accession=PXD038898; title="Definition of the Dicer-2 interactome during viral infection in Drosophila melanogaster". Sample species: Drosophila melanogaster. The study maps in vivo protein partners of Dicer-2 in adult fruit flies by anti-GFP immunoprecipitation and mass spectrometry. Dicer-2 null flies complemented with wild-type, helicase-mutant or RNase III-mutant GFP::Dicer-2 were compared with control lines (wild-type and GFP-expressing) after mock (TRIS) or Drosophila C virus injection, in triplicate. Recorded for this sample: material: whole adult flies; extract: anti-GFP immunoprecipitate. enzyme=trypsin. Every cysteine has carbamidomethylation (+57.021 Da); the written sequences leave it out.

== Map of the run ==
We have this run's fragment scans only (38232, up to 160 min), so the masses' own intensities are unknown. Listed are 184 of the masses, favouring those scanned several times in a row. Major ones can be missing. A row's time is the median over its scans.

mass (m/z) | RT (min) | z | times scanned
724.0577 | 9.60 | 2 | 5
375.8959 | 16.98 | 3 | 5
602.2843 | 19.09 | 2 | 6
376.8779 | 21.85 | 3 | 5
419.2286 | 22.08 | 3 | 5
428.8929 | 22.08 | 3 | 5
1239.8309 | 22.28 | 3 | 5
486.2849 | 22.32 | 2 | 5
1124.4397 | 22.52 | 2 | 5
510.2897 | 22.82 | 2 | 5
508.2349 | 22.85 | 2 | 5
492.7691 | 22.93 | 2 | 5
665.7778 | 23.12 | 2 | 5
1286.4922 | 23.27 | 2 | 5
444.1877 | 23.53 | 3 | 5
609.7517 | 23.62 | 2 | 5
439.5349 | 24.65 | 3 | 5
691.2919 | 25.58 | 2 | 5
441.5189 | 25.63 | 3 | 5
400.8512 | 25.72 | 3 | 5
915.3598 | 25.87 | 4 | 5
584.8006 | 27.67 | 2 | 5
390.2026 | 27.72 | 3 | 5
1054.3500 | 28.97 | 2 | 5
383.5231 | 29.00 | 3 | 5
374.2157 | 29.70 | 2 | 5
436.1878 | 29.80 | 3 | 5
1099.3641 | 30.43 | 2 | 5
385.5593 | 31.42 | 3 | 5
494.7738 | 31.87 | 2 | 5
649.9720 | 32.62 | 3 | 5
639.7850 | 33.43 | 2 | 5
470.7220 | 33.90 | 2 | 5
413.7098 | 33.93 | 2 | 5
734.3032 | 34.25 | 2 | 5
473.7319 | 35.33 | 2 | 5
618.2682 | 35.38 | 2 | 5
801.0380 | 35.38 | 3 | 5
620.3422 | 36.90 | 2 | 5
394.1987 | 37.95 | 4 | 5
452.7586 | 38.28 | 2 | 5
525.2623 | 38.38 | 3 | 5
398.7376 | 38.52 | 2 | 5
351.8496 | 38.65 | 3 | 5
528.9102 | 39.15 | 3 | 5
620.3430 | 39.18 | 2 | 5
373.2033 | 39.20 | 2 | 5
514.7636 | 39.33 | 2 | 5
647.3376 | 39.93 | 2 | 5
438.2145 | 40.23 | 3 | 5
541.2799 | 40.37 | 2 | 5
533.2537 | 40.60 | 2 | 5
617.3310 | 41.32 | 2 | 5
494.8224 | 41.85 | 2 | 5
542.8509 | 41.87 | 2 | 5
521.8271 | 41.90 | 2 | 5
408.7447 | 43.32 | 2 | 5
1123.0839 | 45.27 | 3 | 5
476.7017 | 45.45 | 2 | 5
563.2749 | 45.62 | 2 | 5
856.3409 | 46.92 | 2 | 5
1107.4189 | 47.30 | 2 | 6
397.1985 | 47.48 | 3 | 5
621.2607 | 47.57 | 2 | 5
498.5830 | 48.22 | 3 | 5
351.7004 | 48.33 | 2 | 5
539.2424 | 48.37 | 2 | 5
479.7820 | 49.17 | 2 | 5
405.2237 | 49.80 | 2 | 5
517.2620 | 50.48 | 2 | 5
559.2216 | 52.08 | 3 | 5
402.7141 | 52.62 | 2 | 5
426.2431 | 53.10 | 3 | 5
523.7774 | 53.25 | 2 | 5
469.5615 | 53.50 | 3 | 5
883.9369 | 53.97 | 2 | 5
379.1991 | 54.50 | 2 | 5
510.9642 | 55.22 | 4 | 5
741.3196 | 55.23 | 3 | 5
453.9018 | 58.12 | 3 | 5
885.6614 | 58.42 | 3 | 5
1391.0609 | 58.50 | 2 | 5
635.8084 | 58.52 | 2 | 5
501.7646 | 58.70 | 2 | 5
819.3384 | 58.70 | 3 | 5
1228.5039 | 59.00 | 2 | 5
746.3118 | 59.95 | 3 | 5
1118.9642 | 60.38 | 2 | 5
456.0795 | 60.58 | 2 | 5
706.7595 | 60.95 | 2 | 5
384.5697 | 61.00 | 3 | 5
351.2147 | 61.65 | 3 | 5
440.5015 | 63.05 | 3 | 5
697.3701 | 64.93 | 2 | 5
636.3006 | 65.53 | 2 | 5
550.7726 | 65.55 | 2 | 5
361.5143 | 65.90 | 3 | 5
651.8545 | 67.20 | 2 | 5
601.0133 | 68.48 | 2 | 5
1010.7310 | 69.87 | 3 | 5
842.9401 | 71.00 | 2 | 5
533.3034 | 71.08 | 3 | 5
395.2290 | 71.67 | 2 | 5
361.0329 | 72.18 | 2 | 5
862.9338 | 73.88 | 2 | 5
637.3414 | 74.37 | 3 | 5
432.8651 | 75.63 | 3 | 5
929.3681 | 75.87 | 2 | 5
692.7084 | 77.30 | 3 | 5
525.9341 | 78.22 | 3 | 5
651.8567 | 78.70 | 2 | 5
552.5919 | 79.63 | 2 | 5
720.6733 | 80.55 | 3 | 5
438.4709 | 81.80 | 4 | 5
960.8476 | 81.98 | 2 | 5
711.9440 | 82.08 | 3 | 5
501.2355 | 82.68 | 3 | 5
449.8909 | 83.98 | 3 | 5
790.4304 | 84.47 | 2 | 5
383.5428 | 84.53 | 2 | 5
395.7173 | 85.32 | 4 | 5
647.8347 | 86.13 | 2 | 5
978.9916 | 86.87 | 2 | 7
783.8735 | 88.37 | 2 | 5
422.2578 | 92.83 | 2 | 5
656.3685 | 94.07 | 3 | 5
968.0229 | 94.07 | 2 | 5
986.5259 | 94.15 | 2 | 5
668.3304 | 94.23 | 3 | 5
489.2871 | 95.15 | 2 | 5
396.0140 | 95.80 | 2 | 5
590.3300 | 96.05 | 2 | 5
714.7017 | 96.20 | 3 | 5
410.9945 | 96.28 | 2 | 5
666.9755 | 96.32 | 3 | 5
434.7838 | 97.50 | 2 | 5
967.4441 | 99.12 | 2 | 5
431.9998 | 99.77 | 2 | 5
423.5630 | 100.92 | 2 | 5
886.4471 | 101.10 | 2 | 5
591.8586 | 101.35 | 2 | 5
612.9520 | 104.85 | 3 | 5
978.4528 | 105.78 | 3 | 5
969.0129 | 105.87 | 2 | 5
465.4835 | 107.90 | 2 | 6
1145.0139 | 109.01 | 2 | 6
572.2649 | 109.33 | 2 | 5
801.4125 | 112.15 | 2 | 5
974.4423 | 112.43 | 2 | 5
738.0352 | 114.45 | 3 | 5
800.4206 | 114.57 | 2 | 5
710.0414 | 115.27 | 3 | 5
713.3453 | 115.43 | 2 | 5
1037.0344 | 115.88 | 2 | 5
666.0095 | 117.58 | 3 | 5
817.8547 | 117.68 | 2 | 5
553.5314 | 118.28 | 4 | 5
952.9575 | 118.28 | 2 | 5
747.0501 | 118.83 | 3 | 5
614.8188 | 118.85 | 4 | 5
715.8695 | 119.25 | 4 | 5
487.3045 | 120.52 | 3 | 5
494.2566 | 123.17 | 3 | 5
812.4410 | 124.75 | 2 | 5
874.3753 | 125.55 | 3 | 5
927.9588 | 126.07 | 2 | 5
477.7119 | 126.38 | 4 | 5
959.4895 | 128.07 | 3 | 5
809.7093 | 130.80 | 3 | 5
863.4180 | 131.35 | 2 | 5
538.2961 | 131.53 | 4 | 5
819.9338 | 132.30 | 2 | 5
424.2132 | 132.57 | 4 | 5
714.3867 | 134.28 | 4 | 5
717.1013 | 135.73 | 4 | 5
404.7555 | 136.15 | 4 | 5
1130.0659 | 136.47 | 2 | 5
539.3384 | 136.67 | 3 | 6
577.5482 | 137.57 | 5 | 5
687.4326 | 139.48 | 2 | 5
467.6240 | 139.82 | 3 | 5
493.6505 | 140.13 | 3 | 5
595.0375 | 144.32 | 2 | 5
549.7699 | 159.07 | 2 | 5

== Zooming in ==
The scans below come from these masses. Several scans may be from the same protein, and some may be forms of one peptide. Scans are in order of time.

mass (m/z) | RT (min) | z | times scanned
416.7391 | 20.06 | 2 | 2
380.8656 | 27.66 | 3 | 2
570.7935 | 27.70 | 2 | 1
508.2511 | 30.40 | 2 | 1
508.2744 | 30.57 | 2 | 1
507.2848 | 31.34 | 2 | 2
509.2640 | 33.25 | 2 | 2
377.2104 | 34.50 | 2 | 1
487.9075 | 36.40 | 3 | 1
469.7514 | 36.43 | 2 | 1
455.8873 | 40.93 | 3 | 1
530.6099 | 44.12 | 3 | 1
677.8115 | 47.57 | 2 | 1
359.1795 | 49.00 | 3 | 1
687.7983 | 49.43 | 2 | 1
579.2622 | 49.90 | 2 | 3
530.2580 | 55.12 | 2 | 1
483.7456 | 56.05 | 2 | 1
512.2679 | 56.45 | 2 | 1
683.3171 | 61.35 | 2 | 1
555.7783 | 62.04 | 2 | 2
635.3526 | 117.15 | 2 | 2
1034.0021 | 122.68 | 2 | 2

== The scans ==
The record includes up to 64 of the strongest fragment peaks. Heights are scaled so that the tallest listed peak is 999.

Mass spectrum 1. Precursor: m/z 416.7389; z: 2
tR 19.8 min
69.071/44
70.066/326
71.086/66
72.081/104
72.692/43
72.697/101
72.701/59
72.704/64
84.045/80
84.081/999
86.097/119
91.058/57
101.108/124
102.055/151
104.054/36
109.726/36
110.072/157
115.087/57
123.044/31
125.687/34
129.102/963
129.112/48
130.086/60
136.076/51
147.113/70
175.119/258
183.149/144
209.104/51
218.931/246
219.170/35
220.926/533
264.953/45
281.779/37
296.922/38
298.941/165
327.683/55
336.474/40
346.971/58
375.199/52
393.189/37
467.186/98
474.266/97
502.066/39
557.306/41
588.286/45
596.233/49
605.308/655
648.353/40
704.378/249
Candidate sequences:
1. KVMVAER: firm
Source protein: Succinate--CoA ligase [ADP-forming] subunit beta, mitochondrial (ScsbetaA, Q95U38)
Identified fragments: y(1)+ +R (175.12); y(3)+ +AE (375.20); y(4)+ +V (474.27); y(5)+ +M (605.31); y(6)+ +V (704.38); y(5)-NH3+ (588.29); a(1)+ (101.11); imm(V) (72.08); imm(E-H2O) (84.05); imm(K-NH3) (84.08); imm(E) (102.06); imm(M) (104.05); imm(R) (129.11)

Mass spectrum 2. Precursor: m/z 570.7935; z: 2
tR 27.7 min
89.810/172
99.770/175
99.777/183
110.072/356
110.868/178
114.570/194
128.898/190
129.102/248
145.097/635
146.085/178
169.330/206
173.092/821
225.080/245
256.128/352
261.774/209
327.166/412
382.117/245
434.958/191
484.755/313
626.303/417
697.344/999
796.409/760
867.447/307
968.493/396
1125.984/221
Candidate sequences:
1. TATAVAYCKR: firm
Source protein: Small ribosomal subunit protein uS9 (RpS16, Q9W237)
Identified fragments: y(4)+ (626.30); y(5)+ +A (697.34); y(6)+ +V (796.41); y(7)+ +A (867.45); y(8)+ +T (968.49); y(8)++ (484.76); b(2)+ +TA (173.09); b(3)-H2O+ (256.13); b(4)-H2O+ (327.17); a(2)+ (145.10)

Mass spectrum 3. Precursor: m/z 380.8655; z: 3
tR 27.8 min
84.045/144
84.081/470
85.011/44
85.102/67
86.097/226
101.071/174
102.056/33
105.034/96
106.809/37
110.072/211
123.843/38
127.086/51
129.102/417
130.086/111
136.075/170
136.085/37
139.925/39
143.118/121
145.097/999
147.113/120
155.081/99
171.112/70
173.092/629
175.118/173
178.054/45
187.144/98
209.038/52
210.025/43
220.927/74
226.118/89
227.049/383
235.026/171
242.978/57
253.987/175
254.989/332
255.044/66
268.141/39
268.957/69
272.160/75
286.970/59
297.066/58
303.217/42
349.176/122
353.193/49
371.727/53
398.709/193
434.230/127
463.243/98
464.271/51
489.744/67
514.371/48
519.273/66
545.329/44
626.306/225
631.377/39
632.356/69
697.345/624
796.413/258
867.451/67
Same neutral mass as scan 2, at another charge and at about the same time. Recurring here: that scan's b(2)+, y(4)+, y(5)+, y(6)+ and y(7)+.
Candidate sequences:
1. TATAVAYCKR: firm
Source protein: Small ribosomal subunit protein uS9 (RpS16, Q9W237)
Identified fragments: y(1)+ +R (175.12); y(2)+ +K (303.22); y(3)+ +C (463.24); y(4)+ +Y (626.31); y(5)+ +A (697.35); y(5)++ (349.18); y(6)+ +V (796.41); y(6)++ (398.71); y(7)+ +A (867.45); y(7)++ (434.23); b(2)+ +TA (173.09); b(2)-H2O+ (155.08); a(2)+ (145.10); internal AV-CO (143.12); internal AV (171.11); internal TAV (272.16); imm(K-NH3) (84.08); imm(Y) (136.08)

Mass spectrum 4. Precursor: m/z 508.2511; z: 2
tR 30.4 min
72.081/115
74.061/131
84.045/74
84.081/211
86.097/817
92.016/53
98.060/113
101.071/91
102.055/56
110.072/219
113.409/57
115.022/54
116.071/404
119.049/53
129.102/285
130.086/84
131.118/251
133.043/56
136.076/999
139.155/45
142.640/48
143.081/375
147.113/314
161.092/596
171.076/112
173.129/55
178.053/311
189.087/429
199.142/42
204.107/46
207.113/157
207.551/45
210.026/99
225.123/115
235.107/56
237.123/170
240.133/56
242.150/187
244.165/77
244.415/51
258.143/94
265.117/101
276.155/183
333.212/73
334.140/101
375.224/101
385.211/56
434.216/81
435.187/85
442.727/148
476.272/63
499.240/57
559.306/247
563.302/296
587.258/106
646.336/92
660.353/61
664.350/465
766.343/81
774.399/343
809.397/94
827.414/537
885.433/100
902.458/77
Candidate sequences:
1. STYTSTVEK: firm
Source protein: Protein anoxia up-regulated (fau, C0HK95)
Identified fragments: y(1)+ +K (147.11); y(2)+ +E (276.16); y(3)+ +V (375.22); y(4)+ +T (476.27); y(5)+ +S (563.30); y(6)+ +T (664.35); y(7)+ +Y (827.41); b(2)+ +ST (189.09); y(1)-H2O+ (129.10); y(1)-NH3+ (130.09); y(2)-H2O+ (258.14); y(6)-H2O+ (646.34); y(7)-H2O+ (809.40); b(2)-H2O+ (171.08); b(3)-H2O+ (334.14); b(4)-H2O+ (435.19); a(2)+ (161.09); precursor-H2O++ (499.24); internal TY-CO (237.12); internal TY (265.12); imm(V) (72.08); imm(T) (74.06); imm(E-H2O) (84.05); imm(K-NH3) (84.08); imm(E) (102.06); imm(Y) (136.08)

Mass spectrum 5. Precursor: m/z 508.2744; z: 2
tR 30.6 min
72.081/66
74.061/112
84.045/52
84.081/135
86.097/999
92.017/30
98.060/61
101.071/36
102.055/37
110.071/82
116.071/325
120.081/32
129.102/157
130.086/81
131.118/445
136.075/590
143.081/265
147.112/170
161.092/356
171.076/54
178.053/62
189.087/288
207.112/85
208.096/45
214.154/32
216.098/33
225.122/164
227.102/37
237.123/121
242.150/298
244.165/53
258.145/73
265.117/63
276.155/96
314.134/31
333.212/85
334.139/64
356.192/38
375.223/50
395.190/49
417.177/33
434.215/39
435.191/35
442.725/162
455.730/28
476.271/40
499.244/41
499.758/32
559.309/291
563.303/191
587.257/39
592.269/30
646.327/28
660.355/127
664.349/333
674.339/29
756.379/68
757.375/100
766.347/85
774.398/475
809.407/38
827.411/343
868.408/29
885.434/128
Candidate sequences:
1. LQNTPESVK: firm
Source protein: Protein piwi (piwi, Q9VKM1)
Identified fragments: y(1)+ +K (147.11); y(3)+ +SV (333.21); y(5)+ +PE (559.31); y(6)+ +T (660.36); y(7)+ +N (774.40); b(2)+ +LQ (242.15); b(3)+ +N (356.19); y(1)-H2O+ (129.10); y(1)-NH3+ (130.09); y(7)-H2O+ (756.38); y(7)-NH3+ (757.38); y(8)-NH3+ (885.43); y(8)-H2O++ (442.73); b(2)-NH3+ (225.12); a(2)+ (214.15); precursor-NH3++ (499.76); internal PES (314.13); imm(V) (72.08); imm(T) (74.06); imm(E-H2O) (84.05); imm(K-NH3) (84.08); imm(L/I) (86.10); imm(Q) (101.07); imm(E) (102.06)
Another precursor seems to contribute: STYTSTVEK [z=2] - b(2)+ (189.09); y(2)+ (276.16); y(3)+ (375.22); y(4)+ (476.27); y(5)+ (563.30); y(6)+ (664.35); y(7)+ (827.41)

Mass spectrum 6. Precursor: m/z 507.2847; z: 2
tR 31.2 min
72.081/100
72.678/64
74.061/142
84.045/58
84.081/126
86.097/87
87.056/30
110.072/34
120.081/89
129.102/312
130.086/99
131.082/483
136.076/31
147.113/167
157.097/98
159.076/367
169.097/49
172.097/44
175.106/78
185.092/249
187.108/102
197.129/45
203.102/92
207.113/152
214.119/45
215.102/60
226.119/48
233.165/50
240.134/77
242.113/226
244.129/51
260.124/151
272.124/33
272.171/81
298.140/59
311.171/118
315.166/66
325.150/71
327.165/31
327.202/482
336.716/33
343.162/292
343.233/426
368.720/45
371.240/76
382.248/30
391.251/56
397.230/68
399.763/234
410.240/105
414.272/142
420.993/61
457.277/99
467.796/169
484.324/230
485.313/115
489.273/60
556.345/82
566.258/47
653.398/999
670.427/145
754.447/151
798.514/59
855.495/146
Candidate sequences:
1. SATTPAAAPVK: firm
Source protein: GH08125p (Dmel\CG11808, Q7K1H5)
Identified fragments: y(1)+ +K (147.11); y(3)+ +PV (343.23); y(4)+ +A (414.27); y(5)+ +A (485.31); y(6)+ +A (556.35); y(7)+ +P (653.40); y(7)++ (327.20); y(8)+ +T (754.45); y(9)+ +T (855.50); b(2)+ +SA (159.08); b(3)+ +T (260.12); y(1)-H2O+ (129.10); y(1)-NH3+ (130.09); y(8)-H2O++ (368.72); b(3)-H2O+ (242.11); b(4)-H2O+ (343.16); a(2)+ (131.08); internal PA (169.10); internal TT-CO (175.11); internal TT-H2O (185.09); internal PV (197.13); internal TT (203.10); internal AAA (214.12); internal PAA (240.13); internal PAAA (311.17); imm(V) (72.08); imm(T) (74.06); imm(K-NH3) (84.08)

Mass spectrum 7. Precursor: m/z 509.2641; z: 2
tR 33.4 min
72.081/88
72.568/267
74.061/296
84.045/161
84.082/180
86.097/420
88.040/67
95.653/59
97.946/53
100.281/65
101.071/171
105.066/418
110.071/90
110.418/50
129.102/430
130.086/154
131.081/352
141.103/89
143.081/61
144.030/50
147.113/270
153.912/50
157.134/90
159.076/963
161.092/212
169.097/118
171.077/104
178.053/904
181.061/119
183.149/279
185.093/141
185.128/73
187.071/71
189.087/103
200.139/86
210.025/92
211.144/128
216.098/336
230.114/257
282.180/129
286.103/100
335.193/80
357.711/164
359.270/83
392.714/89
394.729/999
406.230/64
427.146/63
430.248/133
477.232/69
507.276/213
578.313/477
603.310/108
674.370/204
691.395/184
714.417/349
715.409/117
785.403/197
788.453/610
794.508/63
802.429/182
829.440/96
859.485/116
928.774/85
Candidate sequences:
1. SQQGEELVK: firm
Source protein: Signal peptidase complex subunit 2 (Spase25, Q9VYY2)
Identified fragments: y(1)+ +K (147.11); y(6)+ (674.37); y(7)+ +Q (802.43); b(2)+ +SQ (216.10); y(1)-H2O+ (129.10); y(1)-NH3+ (130.09); y(7)-NH3+ (785.40); y(7)-H2O++ (392.71); imm(V) (72.08); imm(E-H2O) (84.05); imm(K-NH3) (84.08); imm(L/I) (86.10); imm(Q) (101.07)
Another precursor seems to contribute: SAAPLATATSK [z=2] - b(2)+ (159.08); b(3)+ (230.11); y(3)+ (335.19); y(4)+ (406.23); y(5)+ (507.28); y(6)+ (578.31); y(7)+ (691.40); y(8)+ (788.45); y(9)+ (859.49)

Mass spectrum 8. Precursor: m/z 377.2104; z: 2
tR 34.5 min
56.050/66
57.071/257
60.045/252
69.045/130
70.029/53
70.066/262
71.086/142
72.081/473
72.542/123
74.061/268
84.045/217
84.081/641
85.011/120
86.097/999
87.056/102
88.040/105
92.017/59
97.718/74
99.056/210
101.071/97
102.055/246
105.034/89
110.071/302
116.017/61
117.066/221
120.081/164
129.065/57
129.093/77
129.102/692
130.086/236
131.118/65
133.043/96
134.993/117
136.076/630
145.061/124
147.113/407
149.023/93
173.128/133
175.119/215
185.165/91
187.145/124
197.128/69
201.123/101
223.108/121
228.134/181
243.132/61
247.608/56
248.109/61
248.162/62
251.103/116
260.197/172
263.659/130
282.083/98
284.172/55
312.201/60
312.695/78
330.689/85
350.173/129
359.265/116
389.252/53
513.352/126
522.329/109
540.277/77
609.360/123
Candidate sequences:
1. GSSYVIK: firm
Source protein: Larval serum protein 2 (Lsp2, Q24388)
Identified fragments: y(1)+ +K (147.11); y(2)+ +I (260.20); y(3)+ +V (359.27); y(4)+ +Y (522.33); y(5)+ +S (609.36); b(2)+ +GS (145.06); y(1)-H2O+ (129.10); y(1)-NH3+ (130.09); a(2)+ (117.07); internal SYV (350.17); imm(S) (60.05); imm(V) (72.08); imm(K-NH3) (84.08); imm(L/I) (86.10); imm(Y) (136.08)

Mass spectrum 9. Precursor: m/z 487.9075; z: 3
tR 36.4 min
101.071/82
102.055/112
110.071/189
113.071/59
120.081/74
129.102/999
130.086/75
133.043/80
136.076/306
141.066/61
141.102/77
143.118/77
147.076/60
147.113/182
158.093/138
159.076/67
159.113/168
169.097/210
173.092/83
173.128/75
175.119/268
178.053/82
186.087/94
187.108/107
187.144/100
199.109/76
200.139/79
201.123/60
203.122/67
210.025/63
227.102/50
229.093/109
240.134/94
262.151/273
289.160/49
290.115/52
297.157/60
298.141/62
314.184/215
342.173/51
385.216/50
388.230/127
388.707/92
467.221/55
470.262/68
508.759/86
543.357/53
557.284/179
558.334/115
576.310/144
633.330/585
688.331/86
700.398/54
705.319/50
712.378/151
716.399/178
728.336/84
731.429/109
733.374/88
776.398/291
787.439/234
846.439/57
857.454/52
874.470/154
Candidate sequences:
1. NAYPAEKDNVNAR: good
Source protein: Karst, isoform E (kst, A8JNJ6)
Identified fragments: y(1)+ +R (175.12); y(6)+ (688.33); y(9)++ +AEK (508.76); y(10)++ +P (557.28); b(2)+ +NA (186.09); a(2)+ (158.09); imm(E) (102.06); imm(Y) (136.08)

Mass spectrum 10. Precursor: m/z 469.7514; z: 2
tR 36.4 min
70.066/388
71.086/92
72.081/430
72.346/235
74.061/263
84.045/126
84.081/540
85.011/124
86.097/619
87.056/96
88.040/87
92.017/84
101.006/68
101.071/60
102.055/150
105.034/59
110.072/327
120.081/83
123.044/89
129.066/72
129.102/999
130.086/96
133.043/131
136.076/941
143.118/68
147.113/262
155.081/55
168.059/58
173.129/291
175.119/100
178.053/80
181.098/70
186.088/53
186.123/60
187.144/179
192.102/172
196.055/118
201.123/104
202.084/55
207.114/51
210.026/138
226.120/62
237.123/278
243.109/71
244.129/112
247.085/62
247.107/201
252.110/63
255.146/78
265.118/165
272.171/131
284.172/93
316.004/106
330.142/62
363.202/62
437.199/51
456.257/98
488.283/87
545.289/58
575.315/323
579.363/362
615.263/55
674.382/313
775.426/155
Candidate sequences:
1. YTVSGGQVK: firm
Source protein: RE31492p (vari, Q8SXI6)
Identified fragments: y(1)+ +K (147.11); y(5)+ (488.28); y(6)+ +S (575.32); y(7)+ +V (674.38); y(8)+ +T (775.43); b(2)+ +YT (265.12); y(1)-H2O+ (129.10); y(1)-NH3+ (130.09); b(2)-H2O+ (247.11); a(2)+ (237.12); internal SGG (202.08); internal VSG-H2O (226.12); internal GGQ (243.11); internal VSG (244.13); internal SGGQ (330.14); imm(V) (72.08); imm(T) (74.06); imm(Q-NH3) (84.05); imm(K-NH3) (84.08); imm(Q) (101.07); imm(Y) (136.08)

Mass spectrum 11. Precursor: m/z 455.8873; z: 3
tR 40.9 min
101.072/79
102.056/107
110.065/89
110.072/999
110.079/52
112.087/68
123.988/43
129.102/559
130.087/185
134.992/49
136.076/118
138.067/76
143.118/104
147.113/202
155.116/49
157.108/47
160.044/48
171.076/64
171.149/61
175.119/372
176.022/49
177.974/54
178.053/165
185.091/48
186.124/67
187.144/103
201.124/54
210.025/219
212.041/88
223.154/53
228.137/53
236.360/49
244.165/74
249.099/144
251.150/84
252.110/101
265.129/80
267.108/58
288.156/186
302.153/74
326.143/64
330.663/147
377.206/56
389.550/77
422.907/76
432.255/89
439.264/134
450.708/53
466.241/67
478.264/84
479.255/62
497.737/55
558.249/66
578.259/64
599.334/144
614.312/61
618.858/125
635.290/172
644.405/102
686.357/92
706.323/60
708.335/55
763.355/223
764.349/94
Candidate sequences:
1. HLNTHGAGAATCR: firm
Source protein: ATP-citrate synthase (Q6AWP8)
Identified fragments: y(1)+ +R (175.12); y(6)+ (635.29); y(7)+ +A (706.32); y(8)+ +G (763.36); y(9)++ +H (450.71); y(11)++ +NT (558.25); b(2)+ +HL (251.15); b(4)+ +NT (466.24); b(5)++ +H (302.15); b(6)++ +G (330.66); y(1)-H2O+ (157.11); a(2)+ (223.15); imm(H) (110.07); imm(R-NH3) (112.09)

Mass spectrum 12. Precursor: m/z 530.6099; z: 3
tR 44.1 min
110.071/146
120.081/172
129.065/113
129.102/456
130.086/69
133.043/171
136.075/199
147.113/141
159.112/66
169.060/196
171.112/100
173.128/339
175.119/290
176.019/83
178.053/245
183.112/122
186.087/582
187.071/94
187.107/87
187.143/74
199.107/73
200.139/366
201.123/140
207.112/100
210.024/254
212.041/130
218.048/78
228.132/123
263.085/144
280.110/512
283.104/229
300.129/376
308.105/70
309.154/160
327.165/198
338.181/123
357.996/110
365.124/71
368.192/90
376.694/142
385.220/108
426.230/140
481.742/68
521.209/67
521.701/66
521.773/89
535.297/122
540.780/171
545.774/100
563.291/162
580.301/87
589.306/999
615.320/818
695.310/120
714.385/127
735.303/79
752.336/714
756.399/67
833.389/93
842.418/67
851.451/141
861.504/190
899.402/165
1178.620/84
Candidate sequences:
1. GQNIPTQVHPQGSAR: firm
Source protein: Jitterbug, isoform N (jbug, A0A0B4KFF9)
Identified fragments: y(1)+ +R (175.12); y(6)+ (615.32); y(7)++ +H (376.69); y(8)+ +V (851.45); y(8)++ (426.23); y(10)++ +TQ (540.78); y(11)++ +P (589.31); b(2)+ +GQ (186.09); b(3)+ +N (300.13); y(9)-NH3++ (481.74); y(11)-H2O++ (580.30); b(2)-NH3+ (169.06); b(3)-NH3+ (283.10); internal PTQ-H2O (309.15); internal PTQ (327.17); internal PTQVH (563.29); imm(H) (110.07)

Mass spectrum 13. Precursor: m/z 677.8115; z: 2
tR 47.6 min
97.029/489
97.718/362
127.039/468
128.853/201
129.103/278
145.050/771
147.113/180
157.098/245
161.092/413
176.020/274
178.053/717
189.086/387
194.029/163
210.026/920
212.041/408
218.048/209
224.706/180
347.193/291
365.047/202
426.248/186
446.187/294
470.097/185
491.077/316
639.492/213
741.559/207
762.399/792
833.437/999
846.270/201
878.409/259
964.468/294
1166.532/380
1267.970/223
Candidate sequences:
1. TSSDMASTNIAEK: firm
Source protein: Mediator of RNA polymerase II transcription subunit 26 (MED26, Q9V4F9)
Identified fragments: y(1)+ +K (147.11); y(3)+ +AE (347.19); y(7)+ (762.40); y(8)+ +A (833.44); y(9)+ +M (964.47); y(11)+ +SD (1166.53); b(2)+ +TS (189.09); y(1)-H2O+ (129.10); a(2)+ (161.09)

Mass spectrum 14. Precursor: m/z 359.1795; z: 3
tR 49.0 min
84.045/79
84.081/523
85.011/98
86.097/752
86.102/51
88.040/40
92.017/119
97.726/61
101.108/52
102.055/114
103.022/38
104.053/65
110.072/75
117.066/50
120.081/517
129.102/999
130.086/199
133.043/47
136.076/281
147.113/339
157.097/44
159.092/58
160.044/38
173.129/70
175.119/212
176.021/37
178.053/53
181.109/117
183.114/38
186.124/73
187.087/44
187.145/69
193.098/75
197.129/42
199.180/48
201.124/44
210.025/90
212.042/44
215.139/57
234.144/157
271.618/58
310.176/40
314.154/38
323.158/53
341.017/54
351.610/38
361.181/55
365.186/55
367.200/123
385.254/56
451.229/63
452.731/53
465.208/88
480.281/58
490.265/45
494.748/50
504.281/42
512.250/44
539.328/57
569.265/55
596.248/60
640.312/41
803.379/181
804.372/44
Candidate sequences:
1. SGKYCLGYK: firm
Source protein: Large ribosomal subunit protein eL30 (B5RIJ9)
Identified fragments: y(1)+ +K (147.11); y(2)+ +Y (310.18); y(3)+ +G (367.20); y(4)+ +L (480.28); y(5)+ +C (640.31); y(6)+ +Y (803.38); y(8)++ +GK (494.75); b(5)+ (596.25); b(8)++ +LGY (465.21); y(1)-H2O+ (129.10); y(1)-NH3+ (130.09); a(2)+ (117.07); imm(K-NH3) (84.08); imm(L/I) (86.10); imm(K) (101.11); imm(C(cam)) (133.04); imm(Y) (136.08)

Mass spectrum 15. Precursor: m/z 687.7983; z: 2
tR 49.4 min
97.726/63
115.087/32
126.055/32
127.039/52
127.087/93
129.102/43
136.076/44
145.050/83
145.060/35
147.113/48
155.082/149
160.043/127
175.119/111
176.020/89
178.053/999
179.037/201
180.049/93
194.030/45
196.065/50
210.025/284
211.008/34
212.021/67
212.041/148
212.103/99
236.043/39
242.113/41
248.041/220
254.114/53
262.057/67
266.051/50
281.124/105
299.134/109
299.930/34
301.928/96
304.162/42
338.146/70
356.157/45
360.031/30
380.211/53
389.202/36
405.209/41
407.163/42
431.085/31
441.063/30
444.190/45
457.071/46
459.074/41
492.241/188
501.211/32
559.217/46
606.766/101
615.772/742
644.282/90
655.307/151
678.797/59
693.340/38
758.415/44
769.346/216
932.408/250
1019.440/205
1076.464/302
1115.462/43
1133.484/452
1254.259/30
Candidate sequences:
1. SGPGGSYNYSTER: firm
Source protein: Protein anoxia up-regulated (fau, C0HK95)
Identified fragments: y(1)+ +R (175.12); y(2)+ +E (304.16); y(3)+ +T (405.21); y(4)+ +S (492.24); y(5)+ +Y (655.31); y(6)+ +N (769.35); y(7)+ +Y (932.41); y(8)+ +S (1019.44); y(9)+ +G (1076.46); y(10)+ +G (1133.48); y(11)++ +P (615.77); y(12)++ +G (644.28); b(2)+ +SG (145.06); b(3)+ +P (242.11); b(4)+ +G (299.13); b(5)+ +G (356.16); y(11)-H2O++ (606.77); b(4)-H2O+ (281.12); b(5)-H2O+ (338.15); precursor-H2O++ (678.80); internal GP-CO (127.09); internal GP (155.08); internal GPG (212.10); imm(Y) (136.08)

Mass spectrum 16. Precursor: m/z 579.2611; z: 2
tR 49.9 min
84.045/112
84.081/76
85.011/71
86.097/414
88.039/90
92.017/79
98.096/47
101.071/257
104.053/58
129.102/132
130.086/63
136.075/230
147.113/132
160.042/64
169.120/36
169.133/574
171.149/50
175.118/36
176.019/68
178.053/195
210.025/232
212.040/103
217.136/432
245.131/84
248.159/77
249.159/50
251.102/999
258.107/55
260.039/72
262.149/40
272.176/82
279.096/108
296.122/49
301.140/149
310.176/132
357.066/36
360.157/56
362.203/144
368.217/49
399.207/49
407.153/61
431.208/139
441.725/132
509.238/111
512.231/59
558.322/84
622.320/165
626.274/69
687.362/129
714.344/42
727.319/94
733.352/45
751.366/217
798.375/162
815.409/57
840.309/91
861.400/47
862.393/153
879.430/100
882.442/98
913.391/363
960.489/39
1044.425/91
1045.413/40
Candidate sequences:
1. LMDATNSDYK: firm
Source protein: Larval serum protein 2 (Lsp2, Q24388)
Identified fragments: y(1)+ +K (147.11); y(2)+ +Y (310.18); y(4)+ +SD (512.23); y(5)+ +N (626.27); y(6)+ +T (727.32); y(8)+ +DA (913.39); y(9)+ +M (1044.43); b(2)+ +LM (245.13); b(3)+ +D (360.16); y(1)-H2O+ (129.10); y(1)-NH3+ (130.09); a(2)+ (217.14); imm(K-NH3) (84.08); imm(L/I) (86.10); imm(D) (88.04); imm(M) (104.05); imm(Y) (136.08)
Another precursor seems to contribute: DYQELM(ox)NTK [z=2] - y(2)+ (248.16); b(2)+ (279.10); y(3)+ (362.20); b(3)+ (407.15); y(4)+ (509.24); y(5)+ (622.32); y(6)+ (751.37)

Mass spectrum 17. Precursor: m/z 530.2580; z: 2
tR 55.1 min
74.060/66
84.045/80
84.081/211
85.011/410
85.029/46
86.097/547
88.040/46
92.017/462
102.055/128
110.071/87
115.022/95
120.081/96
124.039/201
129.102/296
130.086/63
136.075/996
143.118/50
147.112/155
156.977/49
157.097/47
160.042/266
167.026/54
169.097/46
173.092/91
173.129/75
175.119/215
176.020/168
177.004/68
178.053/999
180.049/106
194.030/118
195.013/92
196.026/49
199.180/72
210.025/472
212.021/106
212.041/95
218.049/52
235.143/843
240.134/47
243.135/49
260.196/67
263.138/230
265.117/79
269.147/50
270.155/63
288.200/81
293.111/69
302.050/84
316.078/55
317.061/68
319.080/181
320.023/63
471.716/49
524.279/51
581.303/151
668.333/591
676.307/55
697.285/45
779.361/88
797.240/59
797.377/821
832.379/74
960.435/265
Candidate sequences:
1. VYESGFTTR: firm
Source protein: Protein anoxia up-regulated (fau, C0HK95) (or a close relative)
Identified fragments: y(1)+ +R (175.12); y(4)+ +FTT (524.28); y(5)+ +G (581.30); y(6)+ +S (668.33); y(7)+ +E (797.38); y(8)+ +Y (960.44); b(2)+ +VY (263.14); y(7)-H2O+ (779.36); y(8)-H2O++ (471.72); a(2)+ (235.14); imm(T) (74.06); imm(E-H2O) (84.05); imm(E) (102.06); imm(F) (120.08); imm(Y) (136.08)

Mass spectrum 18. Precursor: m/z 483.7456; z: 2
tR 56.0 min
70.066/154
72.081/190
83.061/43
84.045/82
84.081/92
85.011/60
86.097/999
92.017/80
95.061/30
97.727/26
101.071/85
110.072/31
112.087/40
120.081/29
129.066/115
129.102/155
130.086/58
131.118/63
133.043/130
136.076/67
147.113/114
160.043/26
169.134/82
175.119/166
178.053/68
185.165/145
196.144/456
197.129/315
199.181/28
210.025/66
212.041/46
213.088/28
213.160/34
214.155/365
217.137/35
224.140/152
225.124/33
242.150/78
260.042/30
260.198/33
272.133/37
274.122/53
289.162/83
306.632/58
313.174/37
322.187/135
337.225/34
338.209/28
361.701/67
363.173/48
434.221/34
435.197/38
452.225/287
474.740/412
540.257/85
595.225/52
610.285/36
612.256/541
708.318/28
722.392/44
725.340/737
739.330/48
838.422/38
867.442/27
Candidate sequences:
1. QILCYNR: firm
Source protein: Mitochondrial-processing peptidase subunit beta (UQCR-C1, Q9VFF0)
Identified fragments: y(1)+ +R (175.12); y(2)+ +N (289.16); y(3)+ +Y (452.23); y(4)+ +C (612.26); y(4)++ (306.63); y(5)+ +L (725.34); y(5)++ (363.17); y(6)+ +I (838.42); b(2)+ +QI (242.15); y(2)-NH3+ (272.13); y(3)-NH3+ (435.20); y(4)-NH3+ (595.23); y(5)-NH3+ (708.32); b(2)-H2O+ (224.14); b(2)-NH3+ (225.12); b(3)-H2O+ (337.23); b(3)-NH3+ (338.21); a(1)+ (101.07); a(2)+ (214.16); precursor-H2O++ (474.74); internal LC (274.12); imm(Q-NH3) (84.05); imm(L/I) (86.10); imm(R-NH3) (112.09); imm(C(cam)) (133.04); imm(Y) (136.08)

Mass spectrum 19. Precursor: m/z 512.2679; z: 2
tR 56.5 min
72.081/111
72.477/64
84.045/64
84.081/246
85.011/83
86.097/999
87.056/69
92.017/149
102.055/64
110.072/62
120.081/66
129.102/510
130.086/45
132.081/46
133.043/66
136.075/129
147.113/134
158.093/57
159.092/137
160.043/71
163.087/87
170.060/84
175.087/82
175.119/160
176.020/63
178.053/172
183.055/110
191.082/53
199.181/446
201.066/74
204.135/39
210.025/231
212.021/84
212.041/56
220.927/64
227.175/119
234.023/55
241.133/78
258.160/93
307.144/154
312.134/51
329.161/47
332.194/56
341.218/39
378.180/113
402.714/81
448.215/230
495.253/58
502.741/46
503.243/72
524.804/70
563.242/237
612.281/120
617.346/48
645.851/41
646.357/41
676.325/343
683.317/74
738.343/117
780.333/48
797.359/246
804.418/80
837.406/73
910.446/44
Candidate sequences:
1. LLNAYAACK: firm
Source protein: 18S rRNA aminocarboxypropyltransferase (Dmel\CG4338, Q9VFA0)
Identified fragments: y(1)+ +K (147.11); y(2)+ +C (307.14); y(3)+ +A (378.18); y(5)+ +YA (612.28); y(6)+ +A (683.32); y(7)+ +N (797.36); y(8)+ +L (910.45); b(2)+ +LL (227.18); b(3)+ +N (341.22); b(6)+ +AYA (646.36); y(1)-H2O+ (129.10); y(1)-NH3+ (130.09); y(7)-NH3+ (780.33); a(2)+ (199.18); imm(K-NH3) (84.08); imm(L/I) (86.10); imm(N) (87.06); imm(C(cam)) (133.04); imm(Y) (136.08)
Another precursor seems to contribute: WVDQYGAGK [z=2] - y(2)+ (204.14); y(4)+ (332.19); y(5)+ (495.25); y(7)+ (738.34); y(8)+ (837.41)

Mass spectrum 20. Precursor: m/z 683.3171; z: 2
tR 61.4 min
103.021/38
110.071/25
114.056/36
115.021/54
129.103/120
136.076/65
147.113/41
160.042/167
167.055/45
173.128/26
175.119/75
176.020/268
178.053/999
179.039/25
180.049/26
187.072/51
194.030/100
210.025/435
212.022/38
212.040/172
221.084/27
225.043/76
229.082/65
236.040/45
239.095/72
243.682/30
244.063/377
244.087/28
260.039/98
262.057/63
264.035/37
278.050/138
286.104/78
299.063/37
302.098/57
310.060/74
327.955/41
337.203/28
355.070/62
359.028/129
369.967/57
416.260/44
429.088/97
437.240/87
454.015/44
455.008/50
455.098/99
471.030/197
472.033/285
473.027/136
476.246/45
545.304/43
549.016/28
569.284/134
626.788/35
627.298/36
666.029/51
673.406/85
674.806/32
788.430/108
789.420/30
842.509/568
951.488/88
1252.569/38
Candidate sequences:
1. (ac)-ADGEYDKEQLR: good
Source protein: RH03361p (TpnC4, Q8SZM6)
Identified fragments: y(1)+ +R (175.12); y(3)+ +QL (416.26); y(4)+ +E (545.30); y(5)+ +K (673.41); y(5)++ (337.20); y(6)+ +D (788.43); y(7)+ +Y (951.49); y(7)++ (476.25); y(9)++ +GE (569.28); y(10)+ +D (1252.57); y(10)++ (626.79); b(1)+ +(ac)-A (114.06); b(2)+ +D (229.08); b(3)+ +G (286.10); precursor-NH3++ (674.81); imm(Y) (136.08)

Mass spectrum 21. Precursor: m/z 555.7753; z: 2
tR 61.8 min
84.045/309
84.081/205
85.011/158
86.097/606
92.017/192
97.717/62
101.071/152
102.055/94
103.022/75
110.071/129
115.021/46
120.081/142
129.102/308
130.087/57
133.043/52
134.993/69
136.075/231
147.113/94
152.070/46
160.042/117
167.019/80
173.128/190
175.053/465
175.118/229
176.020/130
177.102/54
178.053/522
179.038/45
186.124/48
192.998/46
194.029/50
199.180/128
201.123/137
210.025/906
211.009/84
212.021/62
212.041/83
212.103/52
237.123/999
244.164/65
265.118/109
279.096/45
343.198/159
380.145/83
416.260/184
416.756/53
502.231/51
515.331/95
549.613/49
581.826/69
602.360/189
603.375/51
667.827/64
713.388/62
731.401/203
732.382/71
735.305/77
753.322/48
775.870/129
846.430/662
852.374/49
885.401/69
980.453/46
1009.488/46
Candidate sequences:
1. TYDESVGLAR: firm
Source protein: Survival motor neuron protein (Smn, Q9VV74)
Identified fragments: y(1)+ +R (175.12); y(4)+ +GLA (416.26); y(5)+ +V (515.33); y(6)+ +S (602.36); y(7)+ +E (731.40); y(8)+ +D (846.43); y(9)+ +Y (1009.49); b(2)+ +TY (265.12); b(3)+ +D (380.15); y(7)-H2O+ (713.39); a(2)+ (237.12); imm(E-H2O) (84.05); imm(L/I) (86.10); imm(E) (102.06); imm(Y) (136.08)

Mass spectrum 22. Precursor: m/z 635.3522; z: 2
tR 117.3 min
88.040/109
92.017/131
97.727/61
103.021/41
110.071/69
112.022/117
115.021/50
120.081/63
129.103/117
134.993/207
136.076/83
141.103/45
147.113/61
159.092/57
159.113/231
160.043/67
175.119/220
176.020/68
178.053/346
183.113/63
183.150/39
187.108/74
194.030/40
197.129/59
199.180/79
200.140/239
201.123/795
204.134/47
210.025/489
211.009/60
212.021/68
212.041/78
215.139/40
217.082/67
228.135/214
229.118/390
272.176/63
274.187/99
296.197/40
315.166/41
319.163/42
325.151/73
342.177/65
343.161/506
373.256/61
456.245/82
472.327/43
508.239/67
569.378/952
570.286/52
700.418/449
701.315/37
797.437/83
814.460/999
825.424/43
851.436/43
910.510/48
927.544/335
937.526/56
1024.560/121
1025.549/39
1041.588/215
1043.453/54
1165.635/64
Candidate sequences:
1. DLNLNMPVVVR: firm
Source protein: Succinate--CoA ligase [ADP-forming] subunit beta, mitochondrial (ScsbetaA, Q95U38)
Identified fragments: y(1)+ +R (175.12); y(2)+ +V (274.19); y(3)+ +V (373.26); y(4)+ +V (472.33); y(5)+ +P (569.38); y(6)+ +M (700.42); y(7)+ +N (814.46); y(8)+ +L (927.54); y(9)+ +N (1041.59); b(2)+ +DL (229.12); b(3)+ +N (343.16); b(4)+ +L (456.25); b(5)+ +N (570.29); y(7)-NH3+ (797.44); y(8)-NH3+ (910.51); y(9)-NH3+ (1024.56); b(3)-H2O+ (325.15); a(1)+ (88.04); a(2)+ (201.12); a(3)+ (315.17); internal PV (197.13); internal LN-CO (200.14); internal LN (228.14); internal PVV (296.20); internal NLN (342.18)

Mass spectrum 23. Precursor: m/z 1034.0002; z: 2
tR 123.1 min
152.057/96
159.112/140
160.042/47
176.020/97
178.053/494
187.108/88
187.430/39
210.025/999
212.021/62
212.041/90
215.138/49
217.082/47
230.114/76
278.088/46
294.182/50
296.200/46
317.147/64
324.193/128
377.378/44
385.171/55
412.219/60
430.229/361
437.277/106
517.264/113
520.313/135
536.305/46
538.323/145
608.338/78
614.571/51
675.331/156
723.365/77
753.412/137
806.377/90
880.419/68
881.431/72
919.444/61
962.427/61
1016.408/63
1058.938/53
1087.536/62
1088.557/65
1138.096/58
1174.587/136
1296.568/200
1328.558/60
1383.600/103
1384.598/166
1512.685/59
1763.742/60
Candidate sequences: none found

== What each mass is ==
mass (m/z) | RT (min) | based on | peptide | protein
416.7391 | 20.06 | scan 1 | KVMVAER | ScsbetaA
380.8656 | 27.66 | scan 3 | TATAVAYCKR | RpS16
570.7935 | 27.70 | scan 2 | TATAVAYCKR | RpS16
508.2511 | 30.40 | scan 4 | STYTSTVEK | fau
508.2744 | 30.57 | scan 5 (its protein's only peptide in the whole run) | LQNTPESVK | piwi (rests on one peptide)
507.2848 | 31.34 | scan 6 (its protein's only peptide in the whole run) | SATTPAAAPVK | GH08125p (Q7K1H5) (rests on one peptide)
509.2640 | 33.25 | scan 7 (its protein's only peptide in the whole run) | SQQGEELVK | Spase25 (rests on one peptide)
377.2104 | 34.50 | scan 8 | GSSYVIK | Lsp2
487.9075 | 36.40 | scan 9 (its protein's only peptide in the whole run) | NAYPAEKDNVNAR | kst (rests on one peptide)
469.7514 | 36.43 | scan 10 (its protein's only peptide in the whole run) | YTVSGGQVK | vari (rests on one peptide)
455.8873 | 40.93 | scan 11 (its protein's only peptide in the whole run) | HLNTHGAGAATCR | ATP-citrate synthase (Q6AWP8) (rests on one peptide)
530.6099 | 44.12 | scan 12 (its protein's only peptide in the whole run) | GQNIPTQVHPQGSAR | jbug (rests on one peptide)
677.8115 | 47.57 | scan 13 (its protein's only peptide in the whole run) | TSSDMASTNIAEK | MED26 (rests on one peptide)
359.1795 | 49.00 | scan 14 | SGKYCLGYK | Large ribosomal subunit protein eL30 (B5RIJ9)
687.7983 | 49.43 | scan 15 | SGPGGSYNYSTER | fau
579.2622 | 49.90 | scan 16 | LMDATNSDYK | Lsp2
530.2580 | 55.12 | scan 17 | VYESGFTTR | fau (or a close relative)
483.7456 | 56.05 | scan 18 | QILCYNR | UQCR-C1
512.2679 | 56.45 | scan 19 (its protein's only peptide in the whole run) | LLNAYAACK | 18S rRNA aminocarboxypropyltransferase (Q9VFA0) (rests on one peptide)
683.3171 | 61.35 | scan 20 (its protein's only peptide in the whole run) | (ac)-ADGEYDKEQLR | TpnC4 (rests on one peptide)
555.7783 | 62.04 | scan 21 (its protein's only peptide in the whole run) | TYDESVGLAR | Smn (rests on one peptide)
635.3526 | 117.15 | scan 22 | DLNLNMPVVVR | ScsbetaA
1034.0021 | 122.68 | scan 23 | unlabelled | -

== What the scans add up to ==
- Scans 1 and 22: 2 peptides of Succinate--CoA ligase [ADP-forming] subunit beta, mitochondrial (ScsbetaA, Q95U38). These scans cover residues 139-145 and 383-393 of its 503 residues.
- Scans 4, 15 and 17: 3 peptides of Protein anoxia up-regulated (fau, C0HK95). These scans cover residues 2-10, 73-81 and 85-97 of its 131 residues. 1 of the peptides could also come from a close relative.
- Scans 8 and 16: 2 peptides of Larval serum protein 2 (Lsp2, Q24388). These scans cover residues 490-496 and 588-597 of its 701 residues.